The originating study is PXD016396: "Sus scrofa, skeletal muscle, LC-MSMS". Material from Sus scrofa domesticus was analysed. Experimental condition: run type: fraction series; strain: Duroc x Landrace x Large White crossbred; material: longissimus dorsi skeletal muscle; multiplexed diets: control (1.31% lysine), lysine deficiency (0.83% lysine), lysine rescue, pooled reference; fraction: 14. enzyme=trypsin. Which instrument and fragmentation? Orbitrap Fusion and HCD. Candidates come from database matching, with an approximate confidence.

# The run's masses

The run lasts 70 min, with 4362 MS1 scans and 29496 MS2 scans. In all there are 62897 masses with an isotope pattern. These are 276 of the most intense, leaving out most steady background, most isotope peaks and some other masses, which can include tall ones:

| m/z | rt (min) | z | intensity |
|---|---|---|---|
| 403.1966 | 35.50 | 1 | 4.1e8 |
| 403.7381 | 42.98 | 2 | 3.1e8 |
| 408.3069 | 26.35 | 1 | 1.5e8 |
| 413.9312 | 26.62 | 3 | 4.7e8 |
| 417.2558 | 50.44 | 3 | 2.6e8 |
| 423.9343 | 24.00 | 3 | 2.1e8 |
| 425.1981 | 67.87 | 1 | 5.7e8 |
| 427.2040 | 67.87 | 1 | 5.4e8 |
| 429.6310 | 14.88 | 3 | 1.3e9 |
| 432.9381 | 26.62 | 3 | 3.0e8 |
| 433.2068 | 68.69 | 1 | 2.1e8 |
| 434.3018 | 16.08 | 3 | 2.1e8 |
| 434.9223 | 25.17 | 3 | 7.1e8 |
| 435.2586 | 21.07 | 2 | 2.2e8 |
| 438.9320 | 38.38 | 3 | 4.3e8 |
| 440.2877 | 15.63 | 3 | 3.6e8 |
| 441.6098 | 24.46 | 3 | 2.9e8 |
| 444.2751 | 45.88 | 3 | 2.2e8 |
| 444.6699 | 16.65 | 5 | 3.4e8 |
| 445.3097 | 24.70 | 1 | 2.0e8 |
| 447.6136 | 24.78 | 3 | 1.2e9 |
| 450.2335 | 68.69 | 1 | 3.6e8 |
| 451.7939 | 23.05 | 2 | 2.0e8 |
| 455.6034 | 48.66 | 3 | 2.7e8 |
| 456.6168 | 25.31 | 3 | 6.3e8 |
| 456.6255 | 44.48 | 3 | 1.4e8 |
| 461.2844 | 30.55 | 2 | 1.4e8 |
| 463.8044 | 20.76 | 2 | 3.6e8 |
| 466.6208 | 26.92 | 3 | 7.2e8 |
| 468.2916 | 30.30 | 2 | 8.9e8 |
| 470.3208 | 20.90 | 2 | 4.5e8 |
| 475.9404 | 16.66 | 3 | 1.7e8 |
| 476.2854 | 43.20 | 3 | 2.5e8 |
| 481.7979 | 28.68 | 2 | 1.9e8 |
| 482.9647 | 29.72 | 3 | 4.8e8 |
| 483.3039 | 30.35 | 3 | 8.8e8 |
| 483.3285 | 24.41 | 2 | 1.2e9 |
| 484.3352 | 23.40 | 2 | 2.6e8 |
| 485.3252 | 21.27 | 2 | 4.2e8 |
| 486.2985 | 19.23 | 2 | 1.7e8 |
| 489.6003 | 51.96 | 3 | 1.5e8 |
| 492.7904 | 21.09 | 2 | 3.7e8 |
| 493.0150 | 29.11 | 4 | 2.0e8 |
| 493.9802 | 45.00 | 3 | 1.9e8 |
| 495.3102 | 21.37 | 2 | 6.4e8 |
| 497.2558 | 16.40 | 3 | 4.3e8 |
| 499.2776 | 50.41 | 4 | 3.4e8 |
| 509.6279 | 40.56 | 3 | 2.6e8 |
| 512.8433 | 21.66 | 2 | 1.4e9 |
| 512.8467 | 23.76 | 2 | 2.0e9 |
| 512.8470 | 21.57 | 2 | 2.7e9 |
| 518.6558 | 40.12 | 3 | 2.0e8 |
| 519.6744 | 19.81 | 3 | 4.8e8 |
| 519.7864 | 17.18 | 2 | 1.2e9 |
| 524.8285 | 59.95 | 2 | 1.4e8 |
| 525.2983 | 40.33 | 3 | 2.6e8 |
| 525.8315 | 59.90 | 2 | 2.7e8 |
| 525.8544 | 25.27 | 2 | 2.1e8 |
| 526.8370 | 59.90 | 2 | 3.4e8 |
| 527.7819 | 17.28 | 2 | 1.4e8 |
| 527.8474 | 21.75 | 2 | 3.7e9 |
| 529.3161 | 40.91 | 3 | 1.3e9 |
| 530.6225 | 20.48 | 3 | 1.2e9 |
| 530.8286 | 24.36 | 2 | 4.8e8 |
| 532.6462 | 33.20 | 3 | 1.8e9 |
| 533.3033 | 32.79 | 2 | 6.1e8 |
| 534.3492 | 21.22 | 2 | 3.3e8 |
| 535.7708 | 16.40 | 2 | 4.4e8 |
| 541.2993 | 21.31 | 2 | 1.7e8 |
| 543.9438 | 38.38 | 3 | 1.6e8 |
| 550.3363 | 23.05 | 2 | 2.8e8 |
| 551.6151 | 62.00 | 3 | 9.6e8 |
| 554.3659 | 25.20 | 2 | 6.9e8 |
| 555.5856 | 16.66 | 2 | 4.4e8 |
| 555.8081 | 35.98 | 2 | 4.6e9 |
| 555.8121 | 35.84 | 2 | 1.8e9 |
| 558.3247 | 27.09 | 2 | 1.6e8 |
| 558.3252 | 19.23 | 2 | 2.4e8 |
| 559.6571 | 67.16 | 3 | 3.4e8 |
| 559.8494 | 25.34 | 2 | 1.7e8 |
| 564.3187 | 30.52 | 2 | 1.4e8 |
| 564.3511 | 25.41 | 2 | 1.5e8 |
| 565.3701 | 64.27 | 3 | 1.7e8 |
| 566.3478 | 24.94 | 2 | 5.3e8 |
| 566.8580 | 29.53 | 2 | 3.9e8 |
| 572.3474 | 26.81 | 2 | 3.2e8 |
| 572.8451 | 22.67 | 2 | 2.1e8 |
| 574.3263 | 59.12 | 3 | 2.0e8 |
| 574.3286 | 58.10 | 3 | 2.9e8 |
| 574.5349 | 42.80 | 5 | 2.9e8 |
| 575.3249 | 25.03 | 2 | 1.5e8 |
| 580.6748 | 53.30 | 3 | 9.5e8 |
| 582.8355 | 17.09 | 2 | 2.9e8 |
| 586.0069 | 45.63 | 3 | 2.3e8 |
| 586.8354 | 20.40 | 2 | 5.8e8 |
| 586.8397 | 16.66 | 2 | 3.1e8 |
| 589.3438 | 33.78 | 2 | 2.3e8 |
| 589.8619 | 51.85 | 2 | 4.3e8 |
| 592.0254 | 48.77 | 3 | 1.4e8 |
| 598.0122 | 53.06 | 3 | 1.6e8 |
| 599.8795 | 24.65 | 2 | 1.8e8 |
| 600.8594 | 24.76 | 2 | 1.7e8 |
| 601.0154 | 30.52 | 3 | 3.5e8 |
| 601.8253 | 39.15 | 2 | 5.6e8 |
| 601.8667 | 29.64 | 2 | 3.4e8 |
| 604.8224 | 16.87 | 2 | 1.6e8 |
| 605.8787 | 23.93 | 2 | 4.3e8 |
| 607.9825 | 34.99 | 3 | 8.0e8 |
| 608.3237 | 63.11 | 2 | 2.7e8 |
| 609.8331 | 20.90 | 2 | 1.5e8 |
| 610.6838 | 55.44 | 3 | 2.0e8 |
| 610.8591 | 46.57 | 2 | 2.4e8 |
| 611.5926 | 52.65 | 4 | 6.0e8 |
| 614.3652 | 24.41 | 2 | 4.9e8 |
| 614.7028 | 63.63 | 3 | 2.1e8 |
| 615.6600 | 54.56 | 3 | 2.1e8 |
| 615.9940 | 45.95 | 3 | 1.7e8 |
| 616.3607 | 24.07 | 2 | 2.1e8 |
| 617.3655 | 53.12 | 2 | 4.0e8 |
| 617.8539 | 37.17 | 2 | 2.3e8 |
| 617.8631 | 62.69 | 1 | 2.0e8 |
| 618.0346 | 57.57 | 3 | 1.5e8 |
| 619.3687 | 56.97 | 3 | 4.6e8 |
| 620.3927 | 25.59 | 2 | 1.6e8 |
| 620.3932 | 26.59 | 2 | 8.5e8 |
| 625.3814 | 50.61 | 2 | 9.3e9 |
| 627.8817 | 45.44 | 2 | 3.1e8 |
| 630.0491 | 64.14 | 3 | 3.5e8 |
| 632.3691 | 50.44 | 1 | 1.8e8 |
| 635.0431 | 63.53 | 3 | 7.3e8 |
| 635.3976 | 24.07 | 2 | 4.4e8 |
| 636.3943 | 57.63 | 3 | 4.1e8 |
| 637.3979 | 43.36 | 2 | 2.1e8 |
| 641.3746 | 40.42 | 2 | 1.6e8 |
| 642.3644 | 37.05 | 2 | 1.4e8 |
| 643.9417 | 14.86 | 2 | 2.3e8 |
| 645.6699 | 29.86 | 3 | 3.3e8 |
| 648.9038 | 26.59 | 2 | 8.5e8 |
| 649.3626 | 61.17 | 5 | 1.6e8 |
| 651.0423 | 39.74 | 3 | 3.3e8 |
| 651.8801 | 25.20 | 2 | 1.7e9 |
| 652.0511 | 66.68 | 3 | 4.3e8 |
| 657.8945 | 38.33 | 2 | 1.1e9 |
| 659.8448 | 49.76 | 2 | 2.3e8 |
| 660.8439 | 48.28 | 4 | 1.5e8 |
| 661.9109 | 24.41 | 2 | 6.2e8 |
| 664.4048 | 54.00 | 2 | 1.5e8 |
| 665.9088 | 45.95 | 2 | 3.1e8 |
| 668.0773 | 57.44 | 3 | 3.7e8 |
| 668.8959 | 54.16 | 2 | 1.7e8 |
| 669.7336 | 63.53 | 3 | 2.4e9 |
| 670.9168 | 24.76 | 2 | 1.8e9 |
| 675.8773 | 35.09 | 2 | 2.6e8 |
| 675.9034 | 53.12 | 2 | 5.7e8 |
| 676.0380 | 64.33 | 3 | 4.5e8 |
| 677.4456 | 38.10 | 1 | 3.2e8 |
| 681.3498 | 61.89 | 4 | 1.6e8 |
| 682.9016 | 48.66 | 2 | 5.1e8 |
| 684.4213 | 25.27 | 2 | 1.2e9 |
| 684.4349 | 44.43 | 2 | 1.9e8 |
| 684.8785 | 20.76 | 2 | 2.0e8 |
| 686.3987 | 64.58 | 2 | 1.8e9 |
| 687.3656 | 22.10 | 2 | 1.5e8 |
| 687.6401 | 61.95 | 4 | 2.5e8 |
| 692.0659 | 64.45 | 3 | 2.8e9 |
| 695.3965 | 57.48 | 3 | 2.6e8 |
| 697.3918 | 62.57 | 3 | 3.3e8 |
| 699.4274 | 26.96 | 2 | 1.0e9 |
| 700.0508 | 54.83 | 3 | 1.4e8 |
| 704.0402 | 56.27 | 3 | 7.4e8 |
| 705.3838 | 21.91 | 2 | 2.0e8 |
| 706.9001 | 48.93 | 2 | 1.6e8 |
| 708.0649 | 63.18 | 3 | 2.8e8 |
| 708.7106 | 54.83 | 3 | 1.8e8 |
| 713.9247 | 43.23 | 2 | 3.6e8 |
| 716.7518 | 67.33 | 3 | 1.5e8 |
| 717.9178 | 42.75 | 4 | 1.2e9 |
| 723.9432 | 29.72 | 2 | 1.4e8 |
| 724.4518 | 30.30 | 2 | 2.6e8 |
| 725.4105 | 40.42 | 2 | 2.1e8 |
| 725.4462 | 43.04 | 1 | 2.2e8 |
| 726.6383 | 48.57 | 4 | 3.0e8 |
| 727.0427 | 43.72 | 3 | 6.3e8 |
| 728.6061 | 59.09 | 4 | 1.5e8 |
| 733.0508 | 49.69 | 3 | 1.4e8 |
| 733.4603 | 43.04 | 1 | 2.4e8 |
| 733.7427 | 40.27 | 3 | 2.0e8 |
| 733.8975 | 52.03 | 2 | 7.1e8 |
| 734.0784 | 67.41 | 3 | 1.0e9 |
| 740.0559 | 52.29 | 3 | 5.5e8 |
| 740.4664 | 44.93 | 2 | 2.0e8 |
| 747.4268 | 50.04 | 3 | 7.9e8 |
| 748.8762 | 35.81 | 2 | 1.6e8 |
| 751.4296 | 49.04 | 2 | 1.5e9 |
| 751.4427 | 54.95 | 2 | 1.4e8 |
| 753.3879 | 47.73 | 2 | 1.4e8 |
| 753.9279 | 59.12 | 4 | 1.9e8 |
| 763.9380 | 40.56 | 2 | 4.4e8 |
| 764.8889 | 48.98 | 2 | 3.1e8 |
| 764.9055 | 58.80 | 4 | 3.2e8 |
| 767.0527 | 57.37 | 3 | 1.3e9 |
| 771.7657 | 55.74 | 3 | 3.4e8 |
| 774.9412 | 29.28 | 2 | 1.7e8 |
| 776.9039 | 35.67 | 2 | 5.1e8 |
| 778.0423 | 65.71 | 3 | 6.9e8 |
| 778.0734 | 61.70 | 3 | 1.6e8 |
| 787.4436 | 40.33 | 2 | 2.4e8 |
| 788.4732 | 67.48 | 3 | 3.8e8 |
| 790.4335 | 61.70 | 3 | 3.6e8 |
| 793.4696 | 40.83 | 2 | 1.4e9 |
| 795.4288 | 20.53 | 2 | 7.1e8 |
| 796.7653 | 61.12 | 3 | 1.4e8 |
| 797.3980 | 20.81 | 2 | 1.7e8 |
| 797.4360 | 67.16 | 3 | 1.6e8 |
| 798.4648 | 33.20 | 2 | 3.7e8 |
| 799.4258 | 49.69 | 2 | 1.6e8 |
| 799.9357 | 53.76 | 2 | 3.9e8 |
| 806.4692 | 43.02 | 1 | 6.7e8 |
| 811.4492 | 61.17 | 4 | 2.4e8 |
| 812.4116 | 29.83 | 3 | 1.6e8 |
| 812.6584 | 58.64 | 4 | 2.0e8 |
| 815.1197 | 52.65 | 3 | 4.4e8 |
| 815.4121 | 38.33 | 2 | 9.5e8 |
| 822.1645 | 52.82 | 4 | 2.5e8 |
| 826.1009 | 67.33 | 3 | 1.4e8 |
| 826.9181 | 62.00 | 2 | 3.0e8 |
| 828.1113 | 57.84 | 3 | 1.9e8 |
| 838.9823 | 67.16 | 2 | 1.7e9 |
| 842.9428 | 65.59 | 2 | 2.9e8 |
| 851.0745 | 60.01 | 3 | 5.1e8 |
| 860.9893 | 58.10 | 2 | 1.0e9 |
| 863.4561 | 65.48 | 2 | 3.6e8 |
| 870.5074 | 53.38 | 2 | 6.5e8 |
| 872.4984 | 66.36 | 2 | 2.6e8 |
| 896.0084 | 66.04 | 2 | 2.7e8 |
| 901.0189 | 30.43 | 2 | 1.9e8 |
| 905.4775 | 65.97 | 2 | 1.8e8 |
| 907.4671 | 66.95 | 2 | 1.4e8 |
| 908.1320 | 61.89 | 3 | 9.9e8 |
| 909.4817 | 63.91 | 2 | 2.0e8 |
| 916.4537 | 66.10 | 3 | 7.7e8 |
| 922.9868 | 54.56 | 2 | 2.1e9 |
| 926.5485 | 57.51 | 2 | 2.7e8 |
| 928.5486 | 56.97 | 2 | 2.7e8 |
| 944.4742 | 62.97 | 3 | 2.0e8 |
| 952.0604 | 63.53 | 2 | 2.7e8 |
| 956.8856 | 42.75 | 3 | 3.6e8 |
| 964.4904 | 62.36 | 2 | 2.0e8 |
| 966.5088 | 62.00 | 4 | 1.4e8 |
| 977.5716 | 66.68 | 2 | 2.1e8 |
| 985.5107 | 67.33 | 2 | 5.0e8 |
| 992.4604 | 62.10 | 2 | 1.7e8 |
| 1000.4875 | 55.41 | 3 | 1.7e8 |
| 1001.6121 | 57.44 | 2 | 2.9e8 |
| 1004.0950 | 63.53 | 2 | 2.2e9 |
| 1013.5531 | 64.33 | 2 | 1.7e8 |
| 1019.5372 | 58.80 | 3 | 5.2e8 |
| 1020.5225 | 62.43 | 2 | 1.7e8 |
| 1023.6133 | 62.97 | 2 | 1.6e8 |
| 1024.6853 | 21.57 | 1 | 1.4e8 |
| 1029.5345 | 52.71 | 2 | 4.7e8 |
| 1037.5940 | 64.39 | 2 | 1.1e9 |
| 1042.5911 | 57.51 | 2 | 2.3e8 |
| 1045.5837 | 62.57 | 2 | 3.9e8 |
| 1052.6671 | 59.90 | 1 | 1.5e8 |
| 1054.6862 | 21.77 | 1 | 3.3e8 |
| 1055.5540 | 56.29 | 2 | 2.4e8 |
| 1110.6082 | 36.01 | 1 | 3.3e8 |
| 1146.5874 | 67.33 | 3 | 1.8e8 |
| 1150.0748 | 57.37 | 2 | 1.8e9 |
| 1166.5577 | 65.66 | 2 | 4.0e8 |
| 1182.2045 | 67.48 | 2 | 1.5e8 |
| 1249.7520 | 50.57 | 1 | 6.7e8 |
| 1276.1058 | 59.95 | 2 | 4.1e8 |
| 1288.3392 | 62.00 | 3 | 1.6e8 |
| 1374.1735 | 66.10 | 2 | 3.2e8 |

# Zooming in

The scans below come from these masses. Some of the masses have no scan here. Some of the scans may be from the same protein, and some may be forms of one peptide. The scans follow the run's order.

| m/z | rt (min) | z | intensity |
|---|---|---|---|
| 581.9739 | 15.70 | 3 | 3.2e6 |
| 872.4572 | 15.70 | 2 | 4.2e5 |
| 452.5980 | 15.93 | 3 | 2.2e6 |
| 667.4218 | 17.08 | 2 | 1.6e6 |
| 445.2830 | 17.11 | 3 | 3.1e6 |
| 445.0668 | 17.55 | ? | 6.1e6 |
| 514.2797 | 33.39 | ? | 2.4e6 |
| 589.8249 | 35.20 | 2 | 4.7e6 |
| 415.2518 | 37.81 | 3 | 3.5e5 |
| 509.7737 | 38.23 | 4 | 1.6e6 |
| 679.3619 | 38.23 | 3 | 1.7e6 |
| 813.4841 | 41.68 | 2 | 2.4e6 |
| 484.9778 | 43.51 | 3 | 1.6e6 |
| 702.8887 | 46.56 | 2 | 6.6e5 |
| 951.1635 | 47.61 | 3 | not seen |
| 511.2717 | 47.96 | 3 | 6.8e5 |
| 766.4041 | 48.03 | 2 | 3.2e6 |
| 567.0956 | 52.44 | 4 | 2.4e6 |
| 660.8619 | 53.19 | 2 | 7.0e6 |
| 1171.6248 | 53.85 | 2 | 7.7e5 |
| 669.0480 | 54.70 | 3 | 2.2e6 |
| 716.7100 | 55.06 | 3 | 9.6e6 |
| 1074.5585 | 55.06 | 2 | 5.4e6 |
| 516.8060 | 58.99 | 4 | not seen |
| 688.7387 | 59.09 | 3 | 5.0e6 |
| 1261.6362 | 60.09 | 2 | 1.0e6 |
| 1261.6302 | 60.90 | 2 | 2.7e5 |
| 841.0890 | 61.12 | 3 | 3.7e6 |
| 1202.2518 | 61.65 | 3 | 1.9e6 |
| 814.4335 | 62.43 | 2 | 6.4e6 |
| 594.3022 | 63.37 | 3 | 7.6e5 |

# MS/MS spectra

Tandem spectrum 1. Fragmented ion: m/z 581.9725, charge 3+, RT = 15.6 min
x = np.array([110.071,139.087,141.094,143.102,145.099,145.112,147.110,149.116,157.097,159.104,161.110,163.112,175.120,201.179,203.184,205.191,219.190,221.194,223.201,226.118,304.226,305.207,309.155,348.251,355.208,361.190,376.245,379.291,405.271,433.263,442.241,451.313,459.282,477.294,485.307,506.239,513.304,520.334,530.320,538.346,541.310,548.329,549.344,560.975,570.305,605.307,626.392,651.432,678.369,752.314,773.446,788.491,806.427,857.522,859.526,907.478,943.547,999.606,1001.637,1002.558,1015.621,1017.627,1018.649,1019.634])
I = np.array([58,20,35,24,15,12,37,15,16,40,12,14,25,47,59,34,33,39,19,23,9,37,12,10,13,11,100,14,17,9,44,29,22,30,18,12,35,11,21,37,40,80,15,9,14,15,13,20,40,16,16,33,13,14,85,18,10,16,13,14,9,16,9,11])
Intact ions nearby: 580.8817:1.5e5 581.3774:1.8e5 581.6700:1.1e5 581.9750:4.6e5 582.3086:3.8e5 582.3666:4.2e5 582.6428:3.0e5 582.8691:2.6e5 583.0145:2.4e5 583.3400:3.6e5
First choice: [iTRAQ8plex]-ATAPQTQHVSPM[Oxidation]R
ID confidence: 99%
Fragment assignments:
immonium H 110.071
y1 175.120
a1 348.251
y3-CH4SO 355.208
b1 376.245
y4-CH4SO 442.241
b2-H2O 459.282
b2 477.294
y4 506.239
a3 520.334
b3-H2O 530.320
y5-CH4SO 541.310
b3 548.329
b8 2+ 570.305
y5 605.307
y6-CH4SO 678.369
b5 773.446
y7-CH4SO 806.427
y8-CH4SO 907.478
b7 1002.558

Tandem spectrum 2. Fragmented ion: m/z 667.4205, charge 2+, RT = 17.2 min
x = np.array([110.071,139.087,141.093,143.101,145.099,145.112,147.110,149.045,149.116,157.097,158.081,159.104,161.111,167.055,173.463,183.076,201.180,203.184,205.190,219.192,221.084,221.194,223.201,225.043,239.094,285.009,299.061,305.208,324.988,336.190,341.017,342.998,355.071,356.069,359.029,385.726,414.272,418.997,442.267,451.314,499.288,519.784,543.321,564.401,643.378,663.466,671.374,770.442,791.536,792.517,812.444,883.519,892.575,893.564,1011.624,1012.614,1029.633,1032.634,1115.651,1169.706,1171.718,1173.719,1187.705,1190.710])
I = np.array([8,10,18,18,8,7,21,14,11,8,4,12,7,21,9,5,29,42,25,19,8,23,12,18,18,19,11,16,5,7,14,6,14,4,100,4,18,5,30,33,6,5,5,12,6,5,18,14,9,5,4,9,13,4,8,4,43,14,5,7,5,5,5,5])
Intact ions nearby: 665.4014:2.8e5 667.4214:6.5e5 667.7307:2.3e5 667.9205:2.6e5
First choice: [iTRAQ8plex]-HTGAVLK[iTRAQ8plex]
ID confidence: 95%
Fragment assignments:
immonium H 110.071
b4 2+ 336.190
b5 2+ 385.726
a1 414.272
b1 442.267
y1 451.314
b2 543.321
y2 564.401
a4 643.378
y3 663.466
b4 671.374
b5 770.442
y5 791.536
b6 883.519
y6 892.575

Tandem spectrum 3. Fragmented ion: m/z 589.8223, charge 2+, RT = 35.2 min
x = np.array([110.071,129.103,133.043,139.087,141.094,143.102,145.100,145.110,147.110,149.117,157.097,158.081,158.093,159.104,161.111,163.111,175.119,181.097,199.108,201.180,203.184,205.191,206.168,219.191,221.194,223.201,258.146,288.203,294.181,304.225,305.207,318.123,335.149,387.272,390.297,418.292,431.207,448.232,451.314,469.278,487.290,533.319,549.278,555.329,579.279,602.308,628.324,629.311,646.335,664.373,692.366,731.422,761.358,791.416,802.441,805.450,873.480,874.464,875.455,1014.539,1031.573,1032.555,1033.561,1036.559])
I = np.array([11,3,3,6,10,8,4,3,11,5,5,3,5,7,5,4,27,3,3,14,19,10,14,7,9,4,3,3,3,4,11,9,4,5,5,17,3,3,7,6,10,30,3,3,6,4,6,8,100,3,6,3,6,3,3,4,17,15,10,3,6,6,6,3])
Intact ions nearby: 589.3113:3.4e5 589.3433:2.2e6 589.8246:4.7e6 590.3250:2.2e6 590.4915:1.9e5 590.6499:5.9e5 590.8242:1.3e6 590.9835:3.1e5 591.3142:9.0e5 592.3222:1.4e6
First choice: [iTRAQ8plex]-IDPTLC[Carbamidomethyl]R
ID confidence: 95%
Fragment assignments:
immonium C(cam) 133.043
y1-NH3 158.093
y1 175.119
int. PT-H2O 181.097
int. PT 199.108
y2-NH3 318.123
y2 335.149
a1 390.297
b1 418.292
y3-NH3 431.207
y3 448.232
b2 533.319
y4 549.278
y5-H2O 628.324
y5-NH3 629.311
y5 646.335
b4 731.422
y6 761.358

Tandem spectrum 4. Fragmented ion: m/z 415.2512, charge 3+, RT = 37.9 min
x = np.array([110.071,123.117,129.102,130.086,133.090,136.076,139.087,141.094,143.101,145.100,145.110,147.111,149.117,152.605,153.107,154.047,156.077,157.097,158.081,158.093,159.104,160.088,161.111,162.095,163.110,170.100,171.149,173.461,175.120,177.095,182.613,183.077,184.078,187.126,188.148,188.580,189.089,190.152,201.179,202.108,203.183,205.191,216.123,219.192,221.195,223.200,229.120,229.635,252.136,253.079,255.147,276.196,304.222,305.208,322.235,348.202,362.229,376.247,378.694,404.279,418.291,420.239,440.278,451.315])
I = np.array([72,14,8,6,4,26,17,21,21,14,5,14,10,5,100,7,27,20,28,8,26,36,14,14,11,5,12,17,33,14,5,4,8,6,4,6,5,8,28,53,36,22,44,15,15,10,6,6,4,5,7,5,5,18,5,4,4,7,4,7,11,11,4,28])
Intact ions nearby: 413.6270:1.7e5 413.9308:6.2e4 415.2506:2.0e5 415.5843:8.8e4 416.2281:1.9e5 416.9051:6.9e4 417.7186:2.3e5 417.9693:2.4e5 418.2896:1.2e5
First choice: unknown

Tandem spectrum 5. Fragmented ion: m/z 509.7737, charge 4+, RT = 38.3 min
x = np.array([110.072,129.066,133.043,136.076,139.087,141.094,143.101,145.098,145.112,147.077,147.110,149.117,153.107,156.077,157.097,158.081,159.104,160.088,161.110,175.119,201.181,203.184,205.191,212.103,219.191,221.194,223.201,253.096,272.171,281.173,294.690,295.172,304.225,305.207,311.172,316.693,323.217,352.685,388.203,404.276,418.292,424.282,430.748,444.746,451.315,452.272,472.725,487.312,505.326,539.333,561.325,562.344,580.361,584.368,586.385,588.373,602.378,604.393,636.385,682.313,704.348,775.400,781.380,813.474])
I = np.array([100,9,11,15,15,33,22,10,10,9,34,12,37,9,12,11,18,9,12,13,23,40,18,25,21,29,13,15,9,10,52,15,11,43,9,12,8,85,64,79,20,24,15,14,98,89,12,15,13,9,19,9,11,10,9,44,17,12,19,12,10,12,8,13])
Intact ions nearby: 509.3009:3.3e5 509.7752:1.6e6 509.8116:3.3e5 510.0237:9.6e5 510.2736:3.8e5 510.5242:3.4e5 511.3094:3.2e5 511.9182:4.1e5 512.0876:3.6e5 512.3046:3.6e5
First choice: [iTRAQ8plex]-FHDAIEC[Carbamidomethyl]TGIHK[iTRAQ8plex]
ID confidence: 99%
Fragment assignments:
immonium H 110.072
immonium C(cam) 133.043
y2 2+ 294.690
b2 2+ 295.172
b3 2+ 352.685
b4 2+ 388.203
a1 424.282
b5 2+ 444.746
y1 451.315
y2 588.373
b4 775.400

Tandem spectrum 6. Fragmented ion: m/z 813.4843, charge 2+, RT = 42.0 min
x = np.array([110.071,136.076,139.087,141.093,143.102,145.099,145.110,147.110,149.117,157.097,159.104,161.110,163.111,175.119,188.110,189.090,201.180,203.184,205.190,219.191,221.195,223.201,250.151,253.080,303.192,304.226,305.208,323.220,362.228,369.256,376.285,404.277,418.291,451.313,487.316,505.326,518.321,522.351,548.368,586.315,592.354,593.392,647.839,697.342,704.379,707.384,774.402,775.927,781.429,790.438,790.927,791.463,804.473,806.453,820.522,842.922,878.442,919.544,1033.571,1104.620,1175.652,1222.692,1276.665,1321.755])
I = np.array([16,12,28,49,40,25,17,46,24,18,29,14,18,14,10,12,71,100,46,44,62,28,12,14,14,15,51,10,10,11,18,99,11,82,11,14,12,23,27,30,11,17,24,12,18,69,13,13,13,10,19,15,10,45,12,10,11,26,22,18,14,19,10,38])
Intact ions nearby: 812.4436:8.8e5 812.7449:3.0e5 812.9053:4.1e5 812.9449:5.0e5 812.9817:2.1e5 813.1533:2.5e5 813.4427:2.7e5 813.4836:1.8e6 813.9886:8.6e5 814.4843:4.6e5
First choice: [iTRAQ8plex]-VTSDVINAAK[iTRAQ8plex]
ID confidence: 99%
Fragment assignments:
a1 376.285
b1 404.277
y1 451.313
b2-H2O 487.316
b2 505.326
y2 522.351
b3 592.354
y3 593.392
b4 707.384
parent-H2O 2+ 804.473
b5 806.453
y5 820.522
b6 919.544
b7 1033.571
b8 1104.620
b9 1175.652
y9 1222.692

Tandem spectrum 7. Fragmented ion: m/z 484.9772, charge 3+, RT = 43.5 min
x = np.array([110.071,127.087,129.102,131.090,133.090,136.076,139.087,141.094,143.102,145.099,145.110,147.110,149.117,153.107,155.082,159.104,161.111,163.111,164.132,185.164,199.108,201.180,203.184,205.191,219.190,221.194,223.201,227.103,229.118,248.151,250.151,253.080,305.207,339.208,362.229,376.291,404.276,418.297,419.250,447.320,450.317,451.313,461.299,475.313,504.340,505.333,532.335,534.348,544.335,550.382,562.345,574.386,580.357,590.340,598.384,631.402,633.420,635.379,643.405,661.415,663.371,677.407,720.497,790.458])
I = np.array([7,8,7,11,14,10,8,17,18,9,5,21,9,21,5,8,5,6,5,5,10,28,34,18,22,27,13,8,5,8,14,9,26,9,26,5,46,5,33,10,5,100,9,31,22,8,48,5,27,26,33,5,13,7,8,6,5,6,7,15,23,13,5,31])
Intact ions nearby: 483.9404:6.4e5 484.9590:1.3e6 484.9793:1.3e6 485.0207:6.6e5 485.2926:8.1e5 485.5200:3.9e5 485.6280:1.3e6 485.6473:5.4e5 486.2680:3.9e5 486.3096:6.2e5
First choice: [iTRAQ8plex]-VASVEIVK[iTRAQ8plex]
ID confidence: 95%
Fragment assignments:
cleaved tag 305.207
b1 404.276
a2 447.320
y1 451.313
b2 475.313
a3 534.348
b3-H2O 544.335
y2 550.382
b3 562.345
a4 633.420
b4-H2O 643.405
b4 661.415
b5 790.458

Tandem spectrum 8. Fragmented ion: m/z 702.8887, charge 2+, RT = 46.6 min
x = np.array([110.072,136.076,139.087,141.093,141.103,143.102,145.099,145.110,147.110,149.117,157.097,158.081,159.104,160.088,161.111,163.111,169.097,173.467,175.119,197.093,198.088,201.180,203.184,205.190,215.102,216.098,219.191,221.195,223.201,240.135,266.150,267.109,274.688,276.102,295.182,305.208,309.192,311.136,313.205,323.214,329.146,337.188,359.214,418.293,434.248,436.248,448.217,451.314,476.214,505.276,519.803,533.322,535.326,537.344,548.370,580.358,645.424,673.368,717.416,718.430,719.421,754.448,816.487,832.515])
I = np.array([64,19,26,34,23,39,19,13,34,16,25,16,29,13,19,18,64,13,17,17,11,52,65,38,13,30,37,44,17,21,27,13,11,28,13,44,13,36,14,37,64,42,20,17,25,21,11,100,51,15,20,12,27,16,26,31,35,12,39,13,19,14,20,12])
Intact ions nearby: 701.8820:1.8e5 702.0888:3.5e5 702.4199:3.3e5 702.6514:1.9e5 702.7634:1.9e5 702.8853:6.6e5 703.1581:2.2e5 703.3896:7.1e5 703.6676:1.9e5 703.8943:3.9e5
First choice: [Acetyl]-ATNFLVHEK[iTRAQ8plex]
ID confidence: 99%
Fragment assignments:
immonium H 110.072
b2-H2O 197.093
b2 215.102
b3-H2O 311.136
b3 329.146
a4 448.217
y1 451.314
b4 476.214
y2 580.358
y3 717.416
y4 816.487

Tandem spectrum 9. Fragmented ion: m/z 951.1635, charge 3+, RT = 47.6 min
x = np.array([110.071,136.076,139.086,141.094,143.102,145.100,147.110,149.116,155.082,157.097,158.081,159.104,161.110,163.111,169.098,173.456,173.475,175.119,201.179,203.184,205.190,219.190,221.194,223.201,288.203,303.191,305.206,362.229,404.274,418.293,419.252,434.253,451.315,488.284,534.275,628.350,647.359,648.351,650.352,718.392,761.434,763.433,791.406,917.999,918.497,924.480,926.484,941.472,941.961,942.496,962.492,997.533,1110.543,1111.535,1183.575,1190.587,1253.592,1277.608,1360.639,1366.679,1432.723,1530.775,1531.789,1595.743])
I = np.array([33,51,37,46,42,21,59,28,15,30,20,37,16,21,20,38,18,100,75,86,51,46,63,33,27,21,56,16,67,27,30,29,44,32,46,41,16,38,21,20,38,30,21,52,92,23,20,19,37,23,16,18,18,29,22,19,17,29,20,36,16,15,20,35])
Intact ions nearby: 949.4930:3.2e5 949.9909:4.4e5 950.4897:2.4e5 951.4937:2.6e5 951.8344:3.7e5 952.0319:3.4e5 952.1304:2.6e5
First choice: unassigned

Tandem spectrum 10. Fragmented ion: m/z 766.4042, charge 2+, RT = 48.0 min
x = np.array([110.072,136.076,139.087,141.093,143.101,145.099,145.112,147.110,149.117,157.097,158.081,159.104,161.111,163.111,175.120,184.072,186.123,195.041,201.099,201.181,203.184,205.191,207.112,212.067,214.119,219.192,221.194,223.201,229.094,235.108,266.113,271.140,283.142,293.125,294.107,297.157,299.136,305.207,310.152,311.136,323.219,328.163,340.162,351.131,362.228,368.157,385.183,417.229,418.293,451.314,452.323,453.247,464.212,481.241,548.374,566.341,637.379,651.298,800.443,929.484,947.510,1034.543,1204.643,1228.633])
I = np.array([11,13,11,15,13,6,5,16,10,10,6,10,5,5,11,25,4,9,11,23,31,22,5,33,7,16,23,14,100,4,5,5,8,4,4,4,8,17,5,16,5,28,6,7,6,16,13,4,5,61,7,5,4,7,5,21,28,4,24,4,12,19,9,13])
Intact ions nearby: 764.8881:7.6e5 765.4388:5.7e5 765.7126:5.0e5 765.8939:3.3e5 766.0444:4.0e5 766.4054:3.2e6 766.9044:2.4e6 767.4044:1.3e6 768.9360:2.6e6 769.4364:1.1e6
First choice: NNVGLSFYADK[iTRAQ8plex]
ID confidence: 99%
Fragment assignments:
immonium Y 136.076
int. VG 157.097
int. NV-CO 186.123
a2 201.099
int. SF-CO 207.112
b2-NH3 212.067
int. NV 214.119
b2 229.094
int. SF 235.108
int. NVG 271.140
b3-H2O 310.152
b3-NH3 311.136
b3 328.163
b4-NH3 368.157
b4 385.183
y1 451.314
b5-NH3 481.241
y2 566.341
y3 637.379
y4 800.443
y5 947.510
y6 1034.543
y8 1204.643

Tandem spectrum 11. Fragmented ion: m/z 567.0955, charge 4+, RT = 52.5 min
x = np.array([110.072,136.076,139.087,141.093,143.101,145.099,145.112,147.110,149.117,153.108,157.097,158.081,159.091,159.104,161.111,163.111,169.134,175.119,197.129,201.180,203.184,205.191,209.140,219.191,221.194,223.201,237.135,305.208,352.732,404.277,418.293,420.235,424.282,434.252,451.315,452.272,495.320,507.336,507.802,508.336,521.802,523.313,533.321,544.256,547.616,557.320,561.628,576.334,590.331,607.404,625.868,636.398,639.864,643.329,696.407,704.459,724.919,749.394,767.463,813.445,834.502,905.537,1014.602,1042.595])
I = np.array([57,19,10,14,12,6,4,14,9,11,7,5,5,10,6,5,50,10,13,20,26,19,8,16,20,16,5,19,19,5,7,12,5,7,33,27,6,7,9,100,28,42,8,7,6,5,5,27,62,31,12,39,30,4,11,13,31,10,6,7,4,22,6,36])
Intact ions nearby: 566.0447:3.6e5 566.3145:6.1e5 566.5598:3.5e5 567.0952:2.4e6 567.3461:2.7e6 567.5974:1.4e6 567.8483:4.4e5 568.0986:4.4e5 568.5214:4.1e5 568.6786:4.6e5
First choice: [iTRAQ8plex]-FALPTAHHVLGLPVGK[iTRAQ8plex]
ID confidence: 99%
Fragment assignments:
immonium H 110.072
int. VG 157.097
int. PV-CO 169.134
int. PV 197.129
int. HV-CO 209.140
int. HV 237.135
y4 2+ 352.732
a1 424.282
y1 451.315
b1 452.272
a2 495.320
y2 508.336
b7 2+ 521.802
b2 523.313
b8 2+ 590.331
y3 607.404
b3 636.398
b9 2+ 639.864
int. PTAHHV 643.329
b10 2+ 696.407
y4 704.459
b11 2+ 724.919
b5 834.502
b6 905.537
a7 1014.602
b7 1042.595

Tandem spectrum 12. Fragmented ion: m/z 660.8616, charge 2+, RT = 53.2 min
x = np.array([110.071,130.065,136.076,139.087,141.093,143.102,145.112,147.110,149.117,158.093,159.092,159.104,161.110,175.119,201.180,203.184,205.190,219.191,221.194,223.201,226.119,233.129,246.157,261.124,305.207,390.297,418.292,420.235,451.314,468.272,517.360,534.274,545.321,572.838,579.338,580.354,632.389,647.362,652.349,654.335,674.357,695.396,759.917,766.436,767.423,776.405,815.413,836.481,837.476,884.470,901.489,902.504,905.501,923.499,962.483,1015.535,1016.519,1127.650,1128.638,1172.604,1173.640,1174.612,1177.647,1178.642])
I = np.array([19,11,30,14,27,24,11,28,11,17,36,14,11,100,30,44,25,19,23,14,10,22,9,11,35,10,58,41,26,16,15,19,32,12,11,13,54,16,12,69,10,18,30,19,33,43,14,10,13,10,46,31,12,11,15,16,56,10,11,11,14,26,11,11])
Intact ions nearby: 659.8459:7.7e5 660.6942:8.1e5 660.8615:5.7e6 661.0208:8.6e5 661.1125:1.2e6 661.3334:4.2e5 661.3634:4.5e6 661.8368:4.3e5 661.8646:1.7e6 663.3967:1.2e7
First choice: [iTRAQ8plex]-DNLEWLAR
ID confidence: 99%
Fragment assignments:
y1-NH3 158.093
immonium W 159.092
y1 175.119
y2 246.157
b1 420.235
b2 534.274
y4 545.321
b3 647.362
parent-NH3 2+ 652.349
y5 674.357
b4 776.405
y7-NH3 884.470
y7 901.489
b5 962.483

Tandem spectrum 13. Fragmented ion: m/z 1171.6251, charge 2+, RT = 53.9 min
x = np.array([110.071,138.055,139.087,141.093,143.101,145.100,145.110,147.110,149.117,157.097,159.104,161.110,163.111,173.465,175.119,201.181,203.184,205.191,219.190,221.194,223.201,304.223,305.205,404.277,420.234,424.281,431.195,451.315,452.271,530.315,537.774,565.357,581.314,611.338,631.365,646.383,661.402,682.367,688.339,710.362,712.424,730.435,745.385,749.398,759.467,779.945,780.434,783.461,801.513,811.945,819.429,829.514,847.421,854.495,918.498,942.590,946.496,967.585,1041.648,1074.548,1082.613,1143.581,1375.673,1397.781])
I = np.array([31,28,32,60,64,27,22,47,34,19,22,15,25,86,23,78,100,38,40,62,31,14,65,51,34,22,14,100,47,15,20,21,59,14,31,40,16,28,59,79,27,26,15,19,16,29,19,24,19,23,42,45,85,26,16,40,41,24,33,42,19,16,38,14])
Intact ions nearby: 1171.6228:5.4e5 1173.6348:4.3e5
First choice: [iTRAQ8plex]-FEEHVQSVDIAAFNK[iTRAQ8plex]
ID confidence: 99%
Fragment assignments:
immonium H 110.071
a1 424.281
y1 451.315
y2 565.357
b2 581.314
a3 682.367
b9 2+ 688.339
b3 710.362
y3 712.424
y4 783.461
a4 819.429
b4 847.421
y5 854.495
a5 918.498
b5 946.496
y6 967.585
b6 1074.548
y7 1082.613
b9 1375.673

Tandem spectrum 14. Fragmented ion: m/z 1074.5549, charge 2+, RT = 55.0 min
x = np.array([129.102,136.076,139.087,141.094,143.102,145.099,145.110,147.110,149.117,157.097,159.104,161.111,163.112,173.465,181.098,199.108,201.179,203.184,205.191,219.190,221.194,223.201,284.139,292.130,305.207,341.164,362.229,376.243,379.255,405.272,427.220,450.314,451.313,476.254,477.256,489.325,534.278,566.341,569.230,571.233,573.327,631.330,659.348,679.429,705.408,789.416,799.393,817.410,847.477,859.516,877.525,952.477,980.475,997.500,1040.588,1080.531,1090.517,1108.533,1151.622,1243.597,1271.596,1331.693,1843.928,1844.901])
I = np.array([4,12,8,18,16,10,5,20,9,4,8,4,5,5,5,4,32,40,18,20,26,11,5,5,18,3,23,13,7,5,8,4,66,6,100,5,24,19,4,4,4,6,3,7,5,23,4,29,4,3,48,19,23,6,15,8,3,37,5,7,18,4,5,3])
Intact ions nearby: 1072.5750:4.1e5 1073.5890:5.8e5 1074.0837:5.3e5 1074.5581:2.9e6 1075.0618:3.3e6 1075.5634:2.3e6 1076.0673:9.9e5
First choice: [iTRAQ8plex]-GDGPWYQYPTIDK[iTRAQ8plex]
ID confidence: 99%
Fragment assignments:
immonium Y 136.076
int. PT-H2O 181.098
int. PT 199.108
int. PW 284.139
b1 362.229
y1 451.313
b2 477.256
b3 534.278
y2 566.341
b4 631.330
y3 679.429
a5 789.416
b5-H2O 799.393
b5 817.410
y5-H2O 859.516
y5 877.525
a6 952.477
b6 980.475
y6 1040.588
a7 1080.531
b7-H2O 1090.517
b7 1108.533
y7-NH3 1151.622
a8 1243.597
b8 1271.596
y8 1331.693

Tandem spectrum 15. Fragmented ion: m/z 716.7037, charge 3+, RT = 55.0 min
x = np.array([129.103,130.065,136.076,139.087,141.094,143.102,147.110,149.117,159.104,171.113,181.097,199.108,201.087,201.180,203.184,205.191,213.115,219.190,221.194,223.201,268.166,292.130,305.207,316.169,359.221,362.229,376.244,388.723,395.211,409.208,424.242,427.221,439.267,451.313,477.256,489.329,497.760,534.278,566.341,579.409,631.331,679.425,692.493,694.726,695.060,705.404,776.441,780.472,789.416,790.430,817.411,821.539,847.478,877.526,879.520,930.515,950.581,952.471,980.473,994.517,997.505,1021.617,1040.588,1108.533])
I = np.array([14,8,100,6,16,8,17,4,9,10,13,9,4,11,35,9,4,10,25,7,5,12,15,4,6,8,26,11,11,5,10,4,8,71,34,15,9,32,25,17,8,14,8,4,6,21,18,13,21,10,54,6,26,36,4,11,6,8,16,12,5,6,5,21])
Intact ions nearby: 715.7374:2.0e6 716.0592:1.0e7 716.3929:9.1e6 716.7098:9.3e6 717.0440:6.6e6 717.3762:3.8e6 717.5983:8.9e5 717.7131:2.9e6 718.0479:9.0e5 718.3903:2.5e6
The same neutral mass as scan 14, at another charge and at about the same time. Shared peaks include scan 14's b5, b6, b7, y1, y2, y3, y5 and y6.
First choice: [iTRAQ8plex]-GDGPWYQYPTIDK[iTRAQ8plex]
ID confidence: 99%
Fragment assignments:
immonium Y 136.076
int. PT-CO 171.113
int. PT-H2O 181.097
int. PT 199.108
int. YQ 292.130
b1 362.229
y5 2+ 439.267
y1 451.313
b2 477.256
b3 534.278
y2 566.341
b4 631.331
y3 679.425
y4 780.472
a5 789.416
b5 817.411
y5 877.526
a6 952.471
b6 980.473
y6 1040.588
b7 1108.533

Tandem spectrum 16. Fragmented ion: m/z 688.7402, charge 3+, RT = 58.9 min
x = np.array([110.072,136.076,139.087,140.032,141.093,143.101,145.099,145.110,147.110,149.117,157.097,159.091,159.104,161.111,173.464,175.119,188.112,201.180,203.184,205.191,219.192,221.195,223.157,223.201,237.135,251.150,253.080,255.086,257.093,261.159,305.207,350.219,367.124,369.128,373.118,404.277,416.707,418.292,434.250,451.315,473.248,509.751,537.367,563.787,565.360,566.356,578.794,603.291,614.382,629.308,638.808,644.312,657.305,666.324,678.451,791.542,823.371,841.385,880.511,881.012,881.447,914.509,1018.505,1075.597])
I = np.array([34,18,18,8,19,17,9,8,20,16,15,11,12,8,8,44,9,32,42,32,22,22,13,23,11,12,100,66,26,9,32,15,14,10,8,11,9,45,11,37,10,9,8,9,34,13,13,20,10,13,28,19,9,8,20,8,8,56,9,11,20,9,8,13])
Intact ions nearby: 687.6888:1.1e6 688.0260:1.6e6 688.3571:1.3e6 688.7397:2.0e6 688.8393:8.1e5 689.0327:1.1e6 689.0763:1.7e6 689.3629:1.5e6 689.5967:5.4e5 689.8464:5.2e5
First choice: [iTRAQ8plex]-LFIIK[iTRAQ8plex]PSGFYDR
ID confidence: 99%
Fragment assignments:
immonium Y 136.076
y1 175.119
b1 418.292
a2 537.367
b2 565.360
y5 657.305
b3 678.451
b4 791.542
y7-H2O 823.371
y7 841.385

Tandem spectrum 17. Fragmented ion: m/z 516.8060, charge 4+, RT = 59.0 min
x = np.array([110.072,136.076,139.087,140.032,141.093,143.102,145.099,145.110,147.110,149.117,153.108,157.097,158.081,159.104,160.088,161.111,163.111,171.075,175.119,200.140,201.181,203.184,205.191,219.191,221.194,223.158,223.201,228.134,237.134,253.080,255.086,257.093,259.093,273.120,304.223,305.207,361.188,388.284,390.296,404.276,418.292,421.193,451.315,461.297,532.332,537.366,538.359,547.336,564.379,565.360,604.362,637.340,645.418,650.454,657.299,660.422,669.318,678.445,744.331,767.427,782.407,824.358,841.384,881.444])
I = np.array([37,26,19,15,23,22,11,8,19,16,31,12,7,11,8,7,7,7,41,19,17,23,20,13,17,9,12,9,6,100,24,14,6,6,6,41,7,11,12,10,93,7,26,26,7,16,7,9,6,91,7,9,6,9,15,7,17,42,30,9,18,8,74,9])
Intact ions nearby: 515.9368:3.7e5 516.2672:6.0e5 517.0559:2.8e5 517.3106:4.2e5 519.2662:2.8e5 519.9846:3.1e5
Same neutral mass as scan 16, at another charge and at about the same time. The peaks in common include scan 16's b1, b2, b3, y1, y5 and y7.
First choice: [iTRAQ8plex]-LFIIK[iTRAQ8plex]PSGFYDR
ID confidence: 99%
Fragment assignments:
immonium Y 136.076
y1 175.119
y2-NH3 273.120
a1 390.296
b1 418.292
y7 2+ 421.193
a2 537.366
b2 565.360
y8 2+ 637.340
a3 650.454
y5 657.299
b3-H2O 660.422
b3 678.445
y6 744.331
y7-NH3 824.358
y7 841.384

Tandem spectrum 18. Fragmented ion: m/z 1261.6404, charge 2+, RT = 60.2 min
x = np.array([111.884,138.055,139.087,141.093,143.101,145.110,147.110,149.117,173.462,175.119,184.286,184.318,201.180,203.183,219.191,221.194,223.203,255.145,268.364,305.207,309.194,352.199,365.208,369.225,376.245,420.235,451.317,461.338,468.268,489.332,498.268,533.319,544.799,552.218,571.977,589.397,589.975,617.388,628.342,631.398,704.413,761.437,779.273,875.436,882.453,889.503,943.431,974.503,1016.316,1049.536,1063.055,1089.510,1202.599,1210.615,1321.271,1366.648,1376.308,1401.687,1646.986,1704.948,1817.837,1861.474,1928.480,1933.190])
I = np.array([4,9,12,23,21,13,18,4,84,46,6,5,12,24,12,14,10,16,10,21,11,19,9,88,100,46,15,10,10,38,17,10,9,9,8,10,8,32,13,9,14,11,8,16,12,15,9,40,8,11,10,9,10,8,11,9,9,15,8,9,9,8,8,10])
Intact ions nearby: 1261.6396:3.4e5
First choice: [iTRAQ8plex]-ALQSGQC[Carbamidomethyl]AGAALDVFTEEPPR picked at isotope +1
ID confidence: 99%
Fragment assignments:
y1 175.119
y2-NH3 255.145
y3-NH3 352.199
y3 369.225
b1 376.245
a2 461.338
b2 489.332
y4 498.268
a3 589.397
b3 617.388
b4 704.413
b5 761.437
y7 875.436
b6 889.503
y8 974.503
b7 1049.536
y9 1089.510
y10 1202.599
y13 1401.687
y17 1817.837

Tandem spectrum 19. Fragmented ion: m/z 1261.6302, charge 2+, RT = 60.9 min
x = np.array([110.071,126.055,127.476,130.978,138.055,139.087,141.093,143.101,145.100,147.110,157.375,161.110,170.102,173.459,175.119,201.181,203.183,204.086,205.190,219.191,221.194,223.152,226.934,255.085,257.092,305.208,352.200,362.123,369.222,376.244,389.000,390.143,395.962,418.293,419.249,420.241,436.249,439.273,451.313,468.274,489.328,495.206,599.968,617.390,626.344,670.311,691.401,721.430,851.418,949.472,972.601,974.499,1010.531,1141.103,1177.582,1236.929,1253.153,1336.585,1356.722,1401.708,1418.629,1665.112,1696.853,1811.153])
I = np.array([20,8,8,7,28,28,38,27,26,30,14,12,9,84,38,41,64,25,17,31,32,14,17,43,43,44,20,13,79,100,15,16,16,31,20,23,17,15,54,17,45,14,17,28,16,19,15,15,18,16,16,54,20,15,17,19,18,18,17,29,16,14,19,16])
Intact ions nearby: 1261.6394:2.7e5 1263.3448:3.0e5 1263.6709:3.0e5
First choice: [iTRAQ8plex]-ALQSGQC[Carbamidomethyl]AGAALDVFTEEPPR picked at isotope +1
ID confidence: 85%
Fragment assignments:
y1 175.119
y3-NH3 352.200
y3 369.222
b1 376.244
b2 489.328
b3 617.390
y8 974.499
b9 1177.582
y13 1401.708

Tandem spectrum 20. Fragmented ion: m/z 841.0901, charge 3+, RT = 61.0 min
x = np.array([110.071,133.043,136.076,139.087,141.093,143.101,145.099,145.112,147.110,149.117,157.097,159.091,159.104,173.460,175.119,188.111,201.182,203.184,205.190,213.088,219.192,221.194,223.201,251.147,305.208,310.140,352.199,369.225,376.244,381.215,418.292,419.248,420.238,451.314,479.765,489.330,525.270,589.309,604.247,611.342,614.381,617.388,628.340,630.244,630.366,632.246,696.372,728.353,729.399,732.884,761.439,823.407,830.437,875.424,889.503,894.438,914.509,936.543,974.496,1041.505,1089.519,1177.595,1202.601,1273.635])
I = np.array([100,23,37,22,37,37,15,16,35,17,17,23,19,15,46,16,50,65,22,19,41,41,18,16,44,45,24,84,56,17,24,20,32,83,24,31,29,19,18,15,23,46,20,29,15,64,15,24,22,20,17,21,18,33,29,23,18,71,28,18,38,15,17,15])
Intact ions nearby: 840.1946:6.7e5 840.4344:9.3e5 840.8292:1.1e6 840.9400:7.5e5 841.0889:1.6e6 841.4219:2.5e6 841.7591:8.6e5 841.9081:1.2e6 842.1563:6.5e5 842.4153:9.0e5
First choice: [iTRAQ8plex]-ALQSGQC[Carbamidomethyl]AGAALDVFTEEPPR
ID confidence: 99%
Fragment assignments:
immonium C(cam) 133.043
y1 175.119
y3-NH3 352.199
y3 369.225
b1 376.244
b2 489.330
b3 617.388
y6 728.353
b5 761.439
y7 875.424
b6 889.503
y8 974.496
y9 1089.519
b9 1177.595
y10 1202.601
y11 1273.635

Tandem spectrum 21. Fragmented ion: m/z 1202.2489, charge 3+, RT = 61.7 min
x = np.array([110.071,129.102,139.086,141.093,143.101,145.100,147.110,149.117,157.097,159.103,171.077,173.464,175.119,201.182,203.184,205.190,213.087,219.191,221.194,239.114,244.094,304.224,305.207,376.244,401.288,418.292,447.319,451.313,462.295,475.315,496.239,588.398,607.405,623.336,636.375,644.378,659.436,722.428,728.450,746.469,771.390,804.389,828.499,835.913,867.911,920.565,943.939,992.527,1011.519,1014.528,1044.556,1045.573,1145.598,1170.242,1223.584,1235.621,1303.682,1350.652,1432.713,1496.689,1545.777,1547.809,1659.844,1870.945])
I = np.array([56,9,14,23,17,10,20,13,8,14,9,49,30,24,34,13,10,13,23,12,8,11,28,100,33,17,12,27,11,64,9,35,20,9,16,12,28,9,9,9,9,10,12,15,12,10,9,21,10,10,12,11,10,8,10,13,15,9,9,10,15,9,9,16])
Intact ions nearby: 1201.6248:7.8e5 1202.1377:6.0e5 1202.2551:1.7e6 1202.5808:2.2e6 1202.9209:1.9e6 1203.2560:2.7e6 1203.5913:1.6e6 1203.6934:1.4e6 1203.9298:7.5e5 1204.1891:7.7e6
First choice: [iTRAQ8plex]-AVLASMDNENM[Oxidation]HTPDIGGQGTTSEAIQDIIR
ID confidence: 99%
Fragment assignments:
immonium H 110.071
y1 175.119
int. PD 213.087
int. HT 239.114
int. NE 244.094
b1 376.244
y3 401.288
a2 447.319
b2 475.315
b3 588.398
y5 644.378
b4 659.436
b5-H2O 728.450
b5 746.469
y7 828.499
b13 2+ 867.911
b7 992.527
y9 1044.556
y10 1145.598
b9 1235.621
y12 1303.682
b11 1496.689
y15 1545.777
y18 1870.945

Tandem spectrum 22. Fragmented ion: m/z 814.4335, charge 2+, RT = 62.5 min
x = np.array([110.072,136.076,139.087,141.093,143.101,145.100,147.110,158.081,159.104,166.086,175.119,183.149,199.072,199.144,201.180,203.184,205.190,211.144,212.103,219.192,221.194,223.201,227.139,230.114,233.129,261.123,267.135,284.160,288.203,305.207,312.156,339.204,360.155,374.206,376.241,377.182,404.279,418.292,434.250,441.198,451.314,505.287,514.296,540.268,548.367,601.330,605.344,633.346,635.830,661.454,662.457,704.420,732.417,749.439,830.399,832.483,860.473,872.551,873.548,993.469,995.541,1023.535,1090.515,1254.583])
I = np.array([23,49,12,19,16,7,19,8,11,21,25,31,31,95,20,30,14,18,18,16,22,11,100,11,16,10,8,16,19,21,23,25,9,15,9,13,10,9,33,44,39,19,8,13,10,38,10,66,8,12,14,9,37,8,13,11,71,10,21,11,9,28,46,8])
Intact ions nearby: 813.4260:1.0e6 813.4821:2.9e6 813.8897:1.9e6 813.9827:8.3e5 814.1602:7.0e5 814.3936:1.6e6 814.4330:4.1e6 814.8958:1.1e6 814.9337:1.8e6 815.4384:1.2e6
First choice: [iTRAQ8plex]-EAQVQYPLQTF
ID confidence: 99%
Fragment assignments:
immonium Y 136.076
y1 166.086
y2 267.135
int. YPL 374.206
y3-H2O 377.182
b1 434.250
b2 505.287
a3 605.344
b3 633.346
a4 704.420
b4 732.417
a5 832.483
b5 860.473
a6 995.541
b6 1023.535

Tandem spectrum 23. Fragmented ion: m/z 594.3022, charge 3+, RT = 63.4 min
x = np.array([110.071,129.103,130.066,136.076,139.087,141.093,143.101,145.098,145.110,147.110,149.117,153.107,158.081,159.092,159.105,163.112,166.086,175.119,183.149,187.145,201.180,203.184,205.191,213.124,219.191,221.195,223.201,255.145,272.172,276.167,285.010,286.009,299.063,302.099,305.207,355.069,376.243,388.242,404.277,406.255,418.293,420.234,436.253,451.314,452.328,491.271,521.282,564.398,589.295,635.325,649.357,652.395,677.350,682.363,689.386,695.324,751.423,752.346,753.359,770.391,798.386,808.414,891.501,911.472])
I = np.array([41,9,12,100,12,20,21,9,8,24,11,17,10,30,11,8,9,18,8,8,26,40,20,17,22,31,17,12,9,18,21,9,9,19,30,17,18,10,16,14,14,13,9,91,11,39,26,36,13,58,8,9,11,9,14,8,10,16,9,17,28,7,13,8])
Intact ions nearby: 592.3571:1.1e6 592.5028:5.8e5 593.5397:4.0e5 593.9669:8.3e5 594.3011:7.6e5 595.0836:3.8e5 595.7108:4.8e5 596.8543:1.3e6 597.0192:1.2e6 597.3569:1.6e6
First choice: [iTRAQ8plex]-ADWLTHYWMPR picked at isotope +1
ID confidence: 80%
Fragment assignments:
immonium H 110.071
immonium Y 136.076
immonium W 159.092
y1 175.119
y2-NH3 255.145
y2 272.172
b1 376.243
b2 491.271
y4 589.295
a3 649.357
b3 677.350
y5 752.346
b5 891.501

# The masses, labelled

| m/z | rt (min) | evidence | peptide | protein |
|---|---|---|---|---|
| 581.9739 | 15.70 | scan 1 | [iTRAQ8plex]-ATAPQTQHVSPM[Oxidation]R | Elongation factor 1-delta (A0A8D0PIV5) |
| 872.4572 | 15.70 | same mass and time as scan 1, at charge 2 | [iTRAQ8plex]-ATAPQTQHVSPM[Oxidation]R | Elongation factor 1-delta (A0A8D0PIV5) |
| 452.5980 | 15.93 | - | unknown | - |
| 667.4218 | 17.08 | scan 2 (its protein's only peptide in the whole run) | [iTRAQ8plex]-HTGAVLK[iTRAQ8plex] | RPN1 (rests on one peptide) |
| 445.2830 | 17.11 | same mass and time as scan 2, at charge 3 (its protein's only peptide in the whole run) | [iTRAQ8plex]-HTGAVLK[iTRAQ8plex] | RPN1 (rests on one peptide) |
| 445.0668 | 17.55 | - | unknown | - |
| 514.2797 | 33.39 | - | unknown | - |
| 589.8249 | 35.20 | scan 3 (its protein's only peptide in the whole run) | [iTRAQ8plex]-IDPTLC[Carbamidomethyl]R | EIF2S3 (rests on one peptide) |
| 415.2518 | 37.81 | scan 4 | unknown | - |
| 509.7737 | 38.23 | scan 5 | [iTRAQ8plex]-FHDAIEC[Carbamidomethyl]TGIHK[iTRAQ8plex] | ORM1 |
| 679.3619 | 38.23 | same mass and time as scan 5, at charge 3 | [iTRAQ8plex]-FHDAIEC[Carbamidomethyl]TGIHK[iTRAQ8plex] | ORM1 |
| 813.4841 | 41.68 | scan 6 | [iTRAQ8plex]-VTSDVINAAK[iTRAQ8plex] | PHGDH |
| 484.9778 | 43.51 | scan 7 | [iTRAQ8plex]-VASVEIVK[iTRAQ8plex] | Asparagine synthetase [glutamine-hydrolyzing] (A0A480HJT1) |
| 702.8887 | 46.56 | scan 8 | [Acetyl]-ATNFLVHEK[iTRAQ8plex] | Elongation factor 1-delta (A0A8D0PIV5) |
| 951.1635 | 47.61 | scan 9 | unknown | - |
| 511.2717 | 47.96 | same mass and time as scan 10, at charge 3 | NNVGLSFYADK[iTRAQ8plex] | ORM1 |
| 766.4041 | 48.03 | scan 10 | NNVGLSFYADK[iTRAQ8plex] | ORM1 |
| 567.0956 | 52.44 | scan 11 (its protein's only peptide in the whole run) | [iTRAQ8plex]-FALPTAHHVLGLPVGK[iTRAQ8plex] | cytochrome-b5 reductase (A0A8D0WV32) (rests on one peptide) |
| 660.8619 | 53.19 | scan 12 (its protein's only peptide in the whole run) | [iTRAQ8plex]-DNLEWLAR | PSMD1 (rests on one peptide) |
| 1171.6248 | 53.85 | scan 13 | [iTRAQ8plex]-FEEHVQSVDIAAFNK[iTRAQ8plex] | Elongation factor 1-delta (A0A8D0PIV5) |
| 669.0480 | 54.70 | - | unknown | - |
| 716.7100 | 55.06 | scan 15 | [iTRAQ8plex]-GDGPWYQYPTIDK[iTRAQ8plex] | NDUFB5 |
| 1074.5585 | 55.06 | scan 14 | [iTRAQ8plex]-GDGPWYQYPTIDK[iTRAQ8plex] | NDUFB5 |
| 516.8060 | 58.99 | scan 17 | [iTRAQ8plex]-LFIIK[iTRAQ8plex]PSGFYDR | NDUFB5 |
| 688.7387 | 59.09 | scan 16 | [iTRAQ8plex]-LFIIK[iTRAQ8plex]PSGFYDR | NDUFB5 |
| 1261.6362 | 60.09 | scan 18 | [iTRAQ8plex]-ALQSGQC[Carbamidomethyl]AGAALDVFTEEPPR picked at isotope +1 | PHGDH |
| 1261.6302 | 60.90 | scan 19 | [iTRAQ8plex]-ALQSGQC[Carbamidomethyl]AGAALDVFTEEPPR picked at isotope +1 | PHGDH |
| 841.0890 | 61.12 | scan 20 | [iTRAQ8plex]-ALQSGQC[Carbamidomethyl]AGAALDVFTEEPPR | PHGDH |
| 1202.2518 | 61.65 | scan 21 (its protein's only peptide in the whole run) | [iTRAQ8plex]-AVLASMDNENM[Oxidation]HTPDIGGQGTTSEAIQDIIR | Isocitric dehydrogenase subunit gamma (A0A8D0V275) (rests on one peptide) |
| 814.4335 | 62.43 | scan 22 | [iTRAQ8plex]-EAQVQYPLQTF | Asparagine synthetase [glutamine-hydrolyzing] (A0A480HJT1) |
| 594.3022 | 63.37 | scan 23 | [iTRAQ8plex]-ADWLTHYWMPR picked at isotope +1 (uncertain) | Asparagine synthetase [glutamine-hydrolyzing] (A0A480HJT1), if the peptide is right |

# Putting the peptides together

- Scans 1, 8 and 13: 3 peptides of Elongation factor 1-delta (A0A8D0PIV5). These scans cover residues 259-267, 381-393 and 522-536 of its 537 residues.
- Scans 5 and 10: 2 peptides of Orosomucoid 1 (ORM1, A0A8D1M5U1). These scans cover residues 138-148 and 159-170 of its 216 residues.
- Scans 6, 18, 19 and 20: 2 peptides of D-3-phosphoglycerate dehydrogenase (PHGDH, A5GFY8). These scans cover residues 59-68 and 248-268 of its 533 residues.
- Scans 7 and 22: 2 peptides of Asparagine synthetase [glutamine-hydrolyzing] (A0A480HJT1). These scans cover residues 196-203 and 276-286 of its 561 residues. Scan 23 may belong here too.
- Scans 14, 15, 16 and 17: 2 peptides of NADH dehydrogenase [ubiquinone] 1 beta subcomplex subunit 5, mitochondrial (NDUFB5, A0A8D0U647). These scans cover residues 54-65 and 164-176 of its 189 residues.